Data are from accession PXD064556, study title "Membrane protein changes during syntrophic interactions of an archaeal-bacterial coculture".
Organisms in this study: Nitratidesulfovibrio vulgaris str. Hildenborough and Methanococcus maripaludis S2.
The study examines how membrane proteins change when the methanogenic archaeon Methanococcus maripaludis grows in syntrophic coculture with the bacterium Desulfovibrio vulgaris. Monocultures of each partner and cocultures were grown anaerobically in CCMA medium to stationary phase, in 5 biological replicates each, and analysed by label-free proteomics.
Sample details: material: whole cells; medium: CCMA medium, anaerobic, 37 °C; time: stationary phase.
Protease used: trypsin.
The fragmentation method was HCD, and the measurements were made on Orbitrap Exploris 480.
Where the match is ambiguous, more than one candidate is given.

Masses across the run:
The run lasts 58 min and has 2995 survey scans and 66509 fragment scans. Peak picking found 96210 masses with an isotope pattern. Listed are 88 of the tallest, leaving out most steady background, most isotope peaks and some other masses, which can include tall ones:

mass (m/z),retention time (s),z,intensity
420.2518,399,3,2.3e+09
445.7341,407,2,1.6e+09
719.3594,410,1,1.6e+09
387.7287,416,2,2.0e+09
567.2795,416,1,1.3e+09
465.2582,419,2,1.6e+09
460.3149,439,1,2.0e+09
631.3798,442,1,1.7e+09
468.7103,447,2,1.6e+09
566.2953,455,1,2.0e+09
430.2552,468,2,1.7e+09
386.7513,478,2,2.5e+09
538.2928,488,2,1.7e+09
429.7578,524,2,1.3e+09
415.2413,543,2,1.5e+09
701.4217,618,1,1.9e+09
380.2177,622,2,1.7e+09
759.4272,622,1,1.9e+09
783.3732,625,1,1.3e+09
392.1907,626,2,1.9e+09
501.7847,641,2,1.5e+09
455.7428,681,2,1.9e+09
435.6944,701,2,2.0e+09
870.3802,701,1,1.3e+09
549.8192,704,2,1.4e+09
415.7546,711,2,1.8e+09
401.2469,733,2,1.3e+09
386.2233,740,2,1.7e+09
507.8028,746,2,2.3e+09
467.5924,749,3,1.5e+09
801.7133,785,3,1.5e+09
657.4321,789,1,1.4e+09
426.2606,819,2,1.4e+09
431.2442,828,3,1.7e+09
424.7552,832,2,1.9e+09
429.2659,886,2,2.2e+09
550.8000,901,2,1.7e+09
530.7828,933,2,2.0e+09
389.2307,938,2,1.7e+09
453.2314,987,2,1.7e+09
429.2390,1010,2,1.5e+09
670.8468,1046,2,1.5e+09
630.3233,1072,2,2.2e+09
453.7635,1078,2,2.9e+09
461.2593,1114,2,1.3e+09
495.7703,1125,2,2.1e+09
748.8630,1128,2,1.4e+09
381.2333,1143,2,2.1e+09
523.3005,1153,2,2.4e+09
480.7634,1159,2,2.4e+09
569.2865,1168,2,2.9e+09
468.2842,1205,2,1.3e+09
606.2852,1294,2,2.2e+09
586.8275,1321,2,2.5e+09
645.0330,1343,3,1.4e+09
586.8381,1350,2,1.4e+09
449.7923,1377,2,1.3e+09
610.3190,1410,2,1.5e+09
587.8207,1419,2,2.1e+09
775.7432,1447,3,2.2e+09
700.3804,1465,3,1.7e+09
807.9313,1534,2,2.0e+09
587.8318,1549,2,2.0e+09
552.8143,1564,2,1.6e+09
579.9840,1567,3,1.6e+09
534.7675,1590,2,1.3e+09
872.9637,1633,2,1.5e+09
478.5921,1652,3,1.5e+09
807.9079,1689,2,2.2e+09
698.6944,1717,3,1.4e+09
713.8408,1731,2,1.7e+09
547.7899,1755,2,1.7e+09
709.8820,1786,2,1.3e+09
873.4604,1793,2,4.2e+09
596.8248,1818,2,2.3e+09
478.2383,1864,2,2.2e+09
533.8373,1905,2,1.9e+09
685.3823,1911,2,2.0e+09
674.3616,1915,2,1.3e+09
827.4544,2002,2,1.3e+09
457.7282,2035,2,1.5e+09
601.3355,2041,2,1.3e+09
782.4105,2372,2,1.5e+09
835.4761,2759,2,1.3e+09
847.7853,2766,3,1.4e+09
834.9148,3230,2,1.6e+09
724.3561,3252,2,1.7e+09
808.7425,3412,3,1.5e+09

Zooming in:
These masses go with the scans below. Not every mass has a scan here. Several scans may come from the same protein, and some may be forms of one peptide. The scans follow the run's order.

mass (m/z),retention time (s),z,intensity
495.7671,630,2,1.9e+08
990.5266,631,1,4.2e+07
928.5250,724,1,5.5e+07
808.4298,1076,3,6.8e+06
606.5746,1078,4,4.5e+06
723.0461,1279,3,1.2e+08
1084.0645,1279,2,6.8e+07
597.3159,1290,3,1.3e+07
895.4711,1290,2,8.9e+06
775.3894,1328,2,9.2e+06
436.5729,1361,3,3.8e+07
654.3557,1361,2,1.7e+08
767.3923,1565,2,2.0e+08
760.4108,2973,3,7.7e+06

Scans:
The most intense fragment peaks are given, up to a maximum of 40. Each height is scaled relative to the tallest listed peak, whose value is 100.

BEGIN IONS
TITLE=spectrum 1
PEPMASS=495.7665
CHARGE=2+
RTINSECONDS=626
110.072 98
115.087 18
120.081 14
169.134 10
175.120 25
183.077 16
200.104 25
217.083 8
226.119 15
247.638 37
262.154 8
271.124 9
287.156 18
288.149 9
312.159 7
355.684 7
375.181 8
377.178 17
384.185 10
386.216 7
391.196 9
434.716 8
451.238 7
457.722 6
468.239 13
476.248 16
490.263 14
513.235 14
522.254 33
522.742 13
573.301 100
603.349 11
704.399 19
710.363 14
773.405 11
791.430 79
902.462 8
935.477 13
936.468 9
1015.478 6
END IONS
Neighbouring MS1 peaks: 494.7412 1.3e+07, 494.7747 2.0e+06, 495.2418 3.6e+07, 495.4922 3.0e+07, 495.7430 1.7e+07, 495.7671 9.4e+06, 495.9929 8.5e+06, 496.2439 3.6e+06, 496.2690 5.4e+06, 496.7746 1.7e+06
Marked peaks:
| m/z | ion |
|---|---|
| 175.120 | y1+ |
| 183.077 | b2-NH3+ |
| 200.104 | b2+ |
| 262.154 | y2+ |
| 391.196 | y3+ |
| 451.238 | y8-H2O++ |
| 490.263 | y4+ |
| 603.349 | y5+ |
| 704.399 | y6+ |
| 791.430 | y7+ |
| 902.462 | y8-NH3+ |
Plausible peptides:
1) AQSTLVESR, probability 0.99

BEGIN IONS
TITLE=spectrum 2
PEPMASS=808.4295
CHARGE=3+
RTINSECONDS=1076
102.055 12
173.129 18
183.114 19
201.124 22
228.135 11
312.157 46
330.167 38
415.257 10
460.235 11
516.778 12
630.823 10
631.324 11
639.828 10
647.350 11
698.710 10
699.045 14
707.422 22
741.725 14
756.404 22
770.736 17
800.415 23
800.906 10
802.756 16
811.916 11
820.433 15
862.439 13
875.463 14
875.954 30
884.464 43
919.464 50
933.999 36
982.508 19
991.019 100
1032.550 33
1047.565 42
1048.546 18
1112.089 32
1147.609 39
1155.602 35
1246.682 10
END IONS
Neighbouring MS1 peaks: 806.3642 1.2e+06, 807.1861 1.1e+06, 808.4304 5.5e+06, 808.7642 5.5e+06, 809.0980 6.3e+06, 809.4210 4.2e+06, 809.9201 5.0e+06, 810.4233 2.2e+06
Marked peaks:
| m/z | ion |
|---|---|
| 102.055 | E immonium |
| 173.129 | a2+ |
| 183.114 | b2-H2O+ |
| 201.124 | b2+ |
| 228.135 | int(IN) |
| 312.157 | b3-H2O+ |
| 330.167 | b3+ |
| 460.235 | y8++ |
| 516.778 | y9++ |
| 630.823 | b11-H2O++ |
| 631.324 | b11-H2O++ isotope |
| 639.828 | b11++ |
| 647.350 | y5+ |
| 698.710 | y18+++ |
| 699.045 | y18+++ isotope |
| 741.725 | y19+++ |
| 756.404 | y13++ |
| 770.736 | y20+++ |
| 802.756 | precursor-NH3+++ |
| 811.916 | y14-NH3++ |
| 820.433 | y14++ |
| 862.439 | y7+ |
| 875.463 | y15-H2O++ |
| 875.954 | y15-NH3++ |
| 884.464 | y15++ |
| 919.464 | y8+ |
| 933.999 | y16++ |
| 982.508 | y17-NH3++ |
| 991.019 | y17++ |
| 1032.550 | y9+ |
| 1047.565 | y18++ |
| 1112.089 | y19++ |
| 1155.602 | y20++ |
| 1246.682 | y11+ |
Plausible peptides:
1) LSEINVQQHQTILGSQSERQK, probability 0.99

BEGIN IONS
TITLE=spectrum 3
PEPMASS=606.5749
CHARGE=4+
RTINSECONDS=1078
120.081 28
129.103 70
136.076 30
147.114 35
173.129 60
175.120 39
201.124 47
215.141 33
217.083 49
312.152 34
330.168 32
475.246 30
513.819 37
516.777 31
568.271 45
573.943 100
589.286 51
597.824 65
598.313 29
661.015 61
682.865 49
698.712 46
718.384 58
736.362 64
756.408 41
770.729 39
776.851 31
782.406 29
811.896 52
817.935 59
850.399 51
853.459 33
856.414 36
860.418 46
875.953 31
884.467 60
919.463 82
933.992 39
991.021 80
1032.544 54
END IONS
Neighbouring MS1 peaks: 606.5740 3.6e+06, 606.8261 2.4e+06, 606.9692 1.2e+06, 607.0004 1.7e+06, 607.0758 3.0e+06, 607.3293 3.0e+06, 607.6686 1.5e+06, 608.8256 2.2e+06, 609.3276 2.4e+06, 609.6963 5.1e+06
Same neutral mass as scan 2, at another charge and at about the same time. Recurring here: that scan's y9+, y9++, y13++, y15++, y16++, y17++, y18+++ and y20+++.
Marked peaks:
| m/z | ion |
|---|---|
| 129.103 | y1-H2O+ |
| 147.114 | y1+ |
| 173.129 | a2+ |
| 201.124 | b2+ |
| 215.141 | int(TI) |
| 217.083 | int(SE) |
| 312.152 | b3-H2O+ |
| 330.168 | b3+ |
| 516.777 | y9++ |
| 661.015 | y17+++ |
| 698.712 | y18+++ |
| 756.408 | y13++ |
| 770.729 | y20+++ |
| 875.953 | y15-NH3++ |
| 884.467 | y15++ |
| 919.463 | y8+ |
| 933.992 | y16++ |
| 991.021 | y17++ |
| 1032.544 | y9+ |
Plausible peptides:
1) LSEINVQQHQTILGSQSERQK, probability 0.99

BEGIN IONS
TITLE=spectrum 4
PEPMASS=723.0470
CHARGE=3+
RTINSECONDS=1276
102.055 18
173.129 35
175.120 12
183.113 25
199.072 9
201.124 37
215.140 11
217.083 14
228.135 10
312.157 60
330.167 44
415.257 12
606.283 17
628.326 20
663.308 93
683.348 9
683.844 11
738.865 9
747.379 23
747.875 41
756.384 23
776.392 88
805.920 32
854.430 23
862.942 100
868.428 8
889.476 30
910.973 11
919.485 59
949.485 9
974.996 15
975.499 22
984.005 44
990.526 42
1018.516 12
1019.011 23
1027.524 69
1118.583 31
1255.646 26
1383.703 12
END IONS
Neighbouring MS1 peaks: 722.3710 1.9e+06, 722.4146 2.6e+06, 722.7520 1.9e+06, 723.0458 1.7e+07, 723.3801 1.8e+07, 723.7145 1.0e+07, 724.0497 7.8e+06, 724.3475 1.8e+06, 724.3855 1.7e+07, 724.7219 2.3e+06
Relative to scan 2, the neutral mass is about 256.15 Da lighter. Shared peaks include scan 2's b2+ and b3+. Shifted by that mass, divided by the ion's charge: scan 2's y7+ to 606.283 (y5+ here), y8+ to 663.308 (y6+ here), y9+ to 776.392 (y7+ here), y11+ to 990.526 (y9+ here), y13++ to 628.326 (y11++ here).
Marked peaks:
| m/z | ion |
|---|---|
| 102.055 | E immonium |
| 173.129 | a2+ |
| 175.120 | y1+ |
| 183.113 | b2-H2O+ |
| 199.072 | int(SE-H2O) |
| 201.124 | b2+ |
| 215.140 | int(TI) |
| 217.083 | int(SE) |
| 228.135 | int(IN) |
| 312.157 | b3-H2O+ |
| 330.167 | b3+ |
| 606.283 | y5+ |
| 628.326 | y11++ |
| 663.308 | y6+ |
| 683.348 | y12-H2O++ |
| 683.844 | y12-NH3++ |
| 747.379 | y13-H2O++ |
| 747.875 | y13-NH3++ |
| 756.384 | y13++ |
| 776.392 | y7+ |
| 805.920 | y14++ |
| 854.430 | y15-NH3++ |
| 862.942 | y15++ |
| 889.476 | y8+ |
| 910.973 | y16-NH3++ |
| 919.485 | y16++ |
| 974.996 | y17-H2O++ |
| 975.499 | y17-NH3++ |
| 984.005 | y17++ |
| 990.526 | y9+ |
| 1018.516 | y18-H2O++ |
| 1019.011 | y18-NH3++ |
| 1027.524 | y18++ |
| 1118.583 | y10+ |
| 1255.646 | y11+ |
| 1383.703 | y12+ |
Plausible peptides:
1) LSEINVQQHQTILGSQSER, probability 0.99

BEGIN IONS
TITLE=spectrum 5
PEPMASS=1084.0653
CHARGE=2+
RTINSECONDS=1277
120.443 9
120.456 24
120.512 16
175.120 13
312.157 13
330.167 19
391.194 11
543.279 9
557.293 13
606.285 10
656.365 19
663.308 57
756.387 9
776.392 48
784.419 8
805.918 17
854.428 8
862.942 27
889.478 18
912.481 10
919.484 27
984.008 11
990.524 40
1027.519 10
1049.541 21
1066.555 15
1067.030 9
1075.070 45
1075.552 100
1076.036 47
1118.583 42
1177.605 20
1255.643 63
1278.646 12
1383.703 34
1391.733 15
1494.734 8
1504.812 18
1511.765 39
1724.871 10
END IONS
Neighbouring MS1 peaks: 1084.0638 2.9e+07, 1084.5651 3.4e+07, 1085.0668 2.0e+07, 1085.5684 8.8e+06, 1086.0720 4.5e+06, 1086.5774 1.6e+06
Same neutral mass as scan 4, in a different charge state and at about the same time. Recurring here: that scan's y11+, y12+, y13++, y14++, y15++, y16++, y17++ and y18++.
Marked peaks:
| m/z | ion |
|---|---|
| 175.120 | y1+ |
| 312.157 | b3-H2O+ |
| 330.167 | b3+ |
| 391.194 | y3+ |
| 557.293 | b5+ |
| 606.285 | y5+ |
| 656.365 | b6+ |
| 663.308 | y6+ |
| 756.387 | y13++ |
| 776.392 | y7+ |
| 784.419 | b7+ |
| 805.918 | y14++ |
| 854.428 | y15-NH3++ |
| 862.942 | y15++ |
| 889.478 | y8+ |
| 912.481 | b8+ |
| 919.484 | y16++ |
| 984.008 | y17++ |
| 990.524 | y9+ |
| 1027.519 | y18++ |
| 1049.541 | b9+ |
| 1075.552 | precursor-NH3++ |
| 1118.583 | y10+ |
| 1177.605 | b10+ |
| 1255.643 | y11+ |
| 1278.646 | b11+ |
| 1383.703 | y12+ |
| 1391.733 | b12+ |
| 1494.734 | y13-NH3+ |
| 1504.812 | b13+ |
| 1511.765 | y13+ |
| 1724.871 | y15+ |
Plausible peptides:
1) LSEINVQQHQTILGSQSER, probability 0.99

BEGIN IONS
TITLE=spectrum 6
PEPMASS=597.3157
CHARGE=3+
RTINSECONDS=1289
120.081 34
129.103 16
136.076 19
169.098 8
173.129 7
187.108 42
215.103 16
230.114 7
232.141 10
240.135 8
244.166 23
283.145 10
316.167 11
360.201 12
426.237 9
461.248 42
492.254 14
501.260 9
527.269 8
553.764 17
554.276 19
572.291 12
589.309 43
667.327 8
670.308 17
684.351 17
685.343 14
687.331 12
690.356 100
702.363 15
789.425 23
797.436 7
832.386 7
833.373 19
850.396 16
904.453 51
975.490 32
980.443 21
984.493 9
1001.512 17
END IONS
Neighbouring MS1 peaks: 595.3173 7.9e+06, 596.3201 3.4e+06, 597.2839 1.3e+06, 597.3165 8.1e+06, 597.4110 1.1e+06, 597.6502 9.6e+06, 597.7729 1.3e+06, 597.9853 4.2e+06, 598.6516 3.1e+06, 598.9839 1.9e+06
Marked peaks:
| m/z | ion |
|---|---|
| 187.108 | int(DV-CO) |
| 215.103 | int(DV) |
| 230.114 | int(TQ) |
| 232.141 | y2+ |
| 240.135 | b2-NH3+ |
| 360.201 | y3+ |
| 461.248 | y4+ |
| 492.254 | b10-H2O++ |
| 501.260 | b10++ |
| 527.269 | b5-NH3+ |
| 589.309 | y5+ |
| 684.351 | b7-H2O+ |
| 685.343 | b7-NH3+ |
| 690.356 | y6+ |
| 702.363 | b7+ |
| 789.425 | y7+ |
| 797.436 | b8-H2O+ |
| 904.453 | y8+ |
| 975.490 | y9+ |
| 984.493 | b10-NH3+ |
| 1001.512 | b10+ |
Plausible peptides:
1) QKMGVASIADVTQTQGR, probability 0.99

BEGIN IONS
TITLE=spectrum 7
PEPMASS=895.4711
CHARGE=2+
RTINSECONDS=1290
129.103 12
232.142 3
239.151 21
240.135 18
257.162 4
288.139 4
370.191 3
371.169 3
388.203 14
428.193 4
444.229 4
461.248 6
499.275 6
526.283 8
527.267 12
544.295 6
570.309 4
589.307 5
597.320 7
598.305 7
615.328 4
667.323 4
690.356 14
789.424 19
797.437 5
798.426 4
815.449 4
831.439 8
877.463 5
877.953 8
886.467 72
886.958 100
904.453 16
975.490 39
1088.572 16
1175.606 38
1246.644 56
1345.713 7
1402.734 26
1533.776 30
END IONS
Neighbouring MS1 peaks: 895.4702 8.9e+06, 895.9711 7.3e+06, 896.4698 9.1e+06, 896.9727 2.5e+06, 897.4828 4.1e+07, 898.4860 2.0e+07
The same neutral mass as scan 6, at another charge and at about the same time. Recurring here: scan 6's y2+, y4+, y5+, y6+, y7+, y8+ and y9+.
Marked peaks:
| m/z | ion |
|---|---|
| 232.142 | y2+ |
| 239.151 | b2-H2O+ |
| 240.135 | b2-NH3+ |
| 257.162 | b2+ |
| 288.139 | int(MGV) |
| 370.191 | b3-H2O+ |
| 388.203 | b3+ |
| 461.248 | y4+ |
| 526.283 | b5-H2O+ |
| 527.267 | b5-NH3+ |
| 544.295 | b5+ |
| 589.307 | y5+ |
| 597.320 | b6-H2O+ |
| 598.305 | b6-NH3+ |
| 615.328 | b6+ |
| 690.356 | y6+ |
| 789.424 | y7+ |
| 797.437 | b8-H2O+ |
| 798.426 | b8-NH3+ |
| 815.449 | b8+ |
| 831.439 | y16++ |
| 886.958 | precursor-NH3++ |
| 904.453 | y8+ |
| 975.490 | y9+ |
| 1088.572 | y10+ |
| 1175.606 | y11+ |
| 1246.644 | y12+ |
| 1345.713 | y13+ |
| 1402.734 | y14+ |
| 1533.776 | y15+ |
Plausible peptides:
1) QKMGVASIADVTQTQGR, probability 0.99

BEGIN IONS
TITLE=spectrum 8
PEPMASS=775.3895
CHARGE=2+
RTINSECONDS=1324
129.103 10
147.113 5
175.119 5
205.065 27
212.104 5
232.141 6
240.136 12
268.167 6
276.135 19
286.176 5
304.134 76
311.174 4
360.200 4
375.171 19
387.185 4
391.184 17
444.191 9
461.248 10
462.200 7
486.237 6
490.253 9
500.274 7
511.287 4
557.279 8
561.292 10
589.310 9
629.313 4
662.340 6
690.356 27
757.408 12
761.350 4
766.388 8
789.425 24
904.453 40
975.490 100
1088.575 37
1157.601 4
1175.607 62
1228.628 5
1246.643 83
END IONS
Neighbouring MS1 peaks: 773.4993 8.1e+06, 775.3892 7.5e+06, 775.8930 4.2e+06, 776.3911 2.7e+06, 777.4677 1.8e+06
Compared with scan 6, the neutral mass is about 240.16 Da lighter. Recurring here: that scan's y2+, y3+, y4+, y5+, y6+, y7+, y8+ and y9+. Moved by the same mass: that scan's b7+ to 462.200 (b5+ here), b10+ to 761.350 (b8+ here).
Marked peaks:
| m/z | ion |
|---|---|
| 175.119 | y1+ |
| 205.065 | b2+ |
| 232.141 | y2+ |
| 240.136 | b3-CH4SO+ |
| 304.134 | b3+ |
| 311.174 | b4-CH4SO+ |
| 360.200 | y3+ |
| 375.171 | b4+ |
| 444.191 | b5-H2O+ |
| 461.248 | y4+ |
| 462.200 | b5+ |
| 511.287 | b6-CH4SO+ |
| 557.279 | b6-H2O+ |
| 589.310 | y5+ |
| 690.356 | y6+ |
| 761.350 | b8+ |
| 766.388 | precursor-H2O++ |
| 789.425 | y7+ |
| 904.453 | y8+ |
| 975.490 | y9+ |
| 1088.575 | y10+ |
| 1157.601 | y11-H2O+ |
| 1175.607 | y11+ |
| 1228.628 | y12-H2O+ |
| 1246.643 | y12+ |
Plausible peptides:
1) M(ox)GVASIADVTQTQGR, probability 0.99

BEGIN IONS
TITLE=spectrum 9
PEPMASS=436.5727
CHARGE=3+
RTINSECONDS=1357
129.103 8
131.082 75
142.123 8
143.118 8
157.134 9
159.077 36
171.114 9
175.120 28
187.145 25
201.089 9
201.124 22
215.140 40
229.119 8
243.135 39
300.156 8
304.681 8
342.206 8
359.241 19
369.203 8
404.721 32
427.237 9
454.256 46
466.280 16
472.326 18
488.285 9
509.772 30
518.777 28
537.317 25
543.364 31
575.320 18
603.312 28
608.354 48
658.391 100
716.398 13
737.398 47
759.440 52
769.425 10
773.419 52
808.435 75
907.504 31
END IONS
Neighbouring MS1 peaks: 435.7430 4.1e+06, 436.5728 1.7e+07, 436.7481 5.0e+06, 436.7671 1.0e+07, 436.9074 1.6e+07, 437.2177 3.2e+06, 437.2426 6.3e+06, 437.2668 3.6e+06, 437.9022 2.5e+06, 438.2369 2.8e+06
Marked peaks:
| m/z | ion |
|---|---|
| 131.082 | a2+ |
| 143.118 | int(VA-CO) |
| 159.077 | b2+ |
| 171.114 | int(VA) |
| 175.120 | y1+ |
| 201.089 | int(AE) |
| 201.124 | int(EV-CO) |
| 229.119 | int(EV) |
| 243.135 | int(LE) |
| 300.156 | int(EVA) |
| 304.681 | y5++ |
| 342.206 | int(LEV) |
| 369.203 | y6++ |
| 404.721 | y7++ |
| 454.256 | y8++ |
| 466.280 | y3+ |
| 509.772 | y9-H2O++ |
| 518.777 | y9++ |
| 537.317 | y4+ |
| 575.320 | y10++ |
| 608.354 | y5+ |
| 737.398 | y6+ |
| 808.435 | y7+ |
| 907.504 | y8+ |
Plausible peptides:
1) SALEVAEAAYKR, probability 0.99
Apparently also in the isolation window: LTDALALR (2+, m/z 436.77): b2+ 215.140, y3+ 359.241, y4+ 472.326, y5+ 543.364, y6+ 658.391, y7+ 759.440

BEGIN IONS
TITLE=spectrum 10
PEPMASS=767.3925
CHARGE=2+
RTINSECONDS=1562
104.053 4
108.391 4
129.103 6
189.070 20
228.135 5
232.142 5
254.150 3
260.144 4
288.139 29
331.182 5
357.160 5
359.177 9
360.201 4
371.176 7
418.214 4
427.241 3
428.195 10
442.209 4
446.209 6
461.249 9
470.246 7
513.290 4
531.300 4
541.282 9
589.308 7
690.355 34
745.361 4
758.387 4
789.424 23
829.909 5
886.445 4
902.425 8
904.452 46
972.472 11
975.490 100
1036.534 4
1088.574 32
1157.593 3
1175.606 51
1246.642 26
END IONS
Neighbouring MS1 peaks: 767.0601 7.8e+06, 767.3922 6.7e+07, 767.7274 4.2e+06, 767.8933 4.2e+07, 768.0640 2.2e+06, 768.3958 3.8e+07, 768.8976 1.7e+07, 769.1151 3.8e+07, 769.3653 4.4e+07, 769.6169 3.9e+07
Compared with scan 8, this peptide measures about 15.99 Da lighter. Recurring here: that scan's y5+, y6+, y7+, y8+, y9+, y10+, y11+ and y12+. Shifted by that mass: that scan's b2+ to 189.070, b3+ to 288.139, b4+ to 359.177, b5+ to 446.209, b8+ to 745.361.
Marked peaks:
| m/z | ion |
|---|---|
| 104.053 | M immonium |
| 189.070 | b2+ |
| 228.135 | int(GVA) |
| 232.142 | y2+ |
| 260.144 | a3+ |
| 288.139 | b3+ |
| 331.182 | a4+ |
| 359.177 | b4+ |
| 360.201 | y3+ |
| 418.214 | a5+ |
| 428.195 | b5-H2O+ |
| 446.209 | b5+ |
| 461.249 | y4+ |
| 541.282 | b6-H2O+ |
| 589.308 | y5+ |
| 690.355 | y6+ |
| 745.361 | b8+ |
| 758.387 | precursor-H2O++ |
| 789.424 | y7+ |
| 886.445 | y8-H2O+ |
| 904.452 | y8+ |
| 975.490 | y9+ |
| 1088.574 | y10+ |
| 1157.593 | y11-H2O+ |
| 1175.606 | y11+ |
| 1246.642 | y12+ |
Plausible peptides:
1) MGVASIADVTQTQGR, probability 0.99

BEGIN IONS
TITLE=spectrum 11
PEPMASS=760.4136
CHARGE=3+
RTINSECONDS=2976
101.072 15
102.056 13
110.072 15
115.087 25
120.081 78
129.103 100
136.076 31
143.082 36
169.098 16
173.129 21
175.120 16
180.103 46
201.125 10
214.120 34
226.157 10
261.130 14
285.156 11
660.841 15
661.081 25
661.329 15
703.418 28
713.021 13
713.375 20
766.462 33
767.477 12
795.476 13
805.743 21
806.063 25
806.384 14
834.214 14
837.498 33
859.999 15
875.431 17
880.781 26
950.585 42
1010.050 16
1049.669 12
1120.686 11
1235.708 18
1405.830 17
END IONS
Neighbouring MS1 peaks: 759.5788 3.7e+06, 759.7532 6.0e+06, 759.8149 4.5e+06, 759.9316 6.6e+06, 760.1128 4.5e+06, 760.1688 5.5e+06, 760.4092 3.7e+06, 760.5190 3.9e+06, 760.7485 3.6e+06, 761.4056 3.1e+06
Marked peaks:
| m/z | ion |
|---|---|
| 102.056 | E immonium |
| 110.072 | H immonium |
| 175.120 | y1+ |
| 261.130 | b2+ |
| 703.418 | y13++ |
| 766.462 | y6+ |
| 795.476 | y15++ |
| 837.498 | y7+ |
| 859.999 | y16++ |
| 950.585 | y8+ |
| 1010.050 | y19++ |
| 1120.686 | y10+ |
| 1235.708 | y11+ |
| 1405.830 | y13+ |
Plausible peptides:
1) LM(ox)DNAEALGLDAVLAHIEVLR, probability 0.99

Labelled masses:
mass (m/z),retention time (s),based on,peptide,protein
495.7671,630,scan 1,AQSTLVESR,"Type I secretion outer membrane protein, TolC family (Q72DB6)"
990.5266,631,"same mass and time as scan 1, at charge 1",AQSTLVESR,"Type I secretion outer membrane protein, TolC family (Q72DB6)"
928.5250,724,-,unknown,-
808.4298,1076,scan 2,LSEINVQQHQTILGSQSERQK,"Type I secretion outer membrane protein, TolC family (Q72DB6)"
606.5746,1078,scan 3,LSEINVQQHQTILGSQSERQK,"Type I secretion outer membrane protein, TolC family (Q72DB6)"
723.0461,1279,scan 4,LSEINVQQHQTILGSQSER,"Type I secretion outer membrane protein, TolC family (Q72DB6)"
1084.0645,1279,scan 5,LSEINVQQHQTILGSQSER,"Type I secretion outer membrane protein, TolC family (Q72DB6)"
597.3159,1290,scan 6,QKMGVASIADVTQTQGR,"Type I secretion outer membrane protein, TolC family (Q72DB6)"
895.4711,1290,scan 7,QKMGVASIADVTQTQGR,"Type I secretion outer membrane protein, TolC family (Q72DB6)"
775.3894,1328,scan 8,M(ox)GVASIADVTQTQGR,"Type I secretion outer membrane protein, TolC family (Q72DB6)"
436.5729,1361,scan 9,SALEVAEAAYKR,"Type I secretion outer membrane protein, TolC family (Q72DB6)"
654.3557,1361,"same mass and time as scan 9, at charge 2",SALEVAEAAYKR,"Type I secretion outer membrane protein, TolC family (Q72DB6)"
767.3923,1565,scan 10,MGVASIADVTQTQGR,"Type I secretion outer membrane protein, TolC family (Q72DB6)"
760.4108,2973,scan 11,LM(ox)DNAEALGLDAVLAHIEVLR,"Type I secretion outer membrane protein, TolC family (Q72DB6)"

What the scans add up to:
- Scans 1, 2, 3, 4, 5, 6, 7, 8, 9, 10 and 11: 7 peptides of Type I secretion outer membrane protein, TolC family (DVU_1013, Q72DB6, Nitratidesulfovibrio vulgaris). These scans cover residues 140-160, 167-202 and 206-226 of its 456 residues.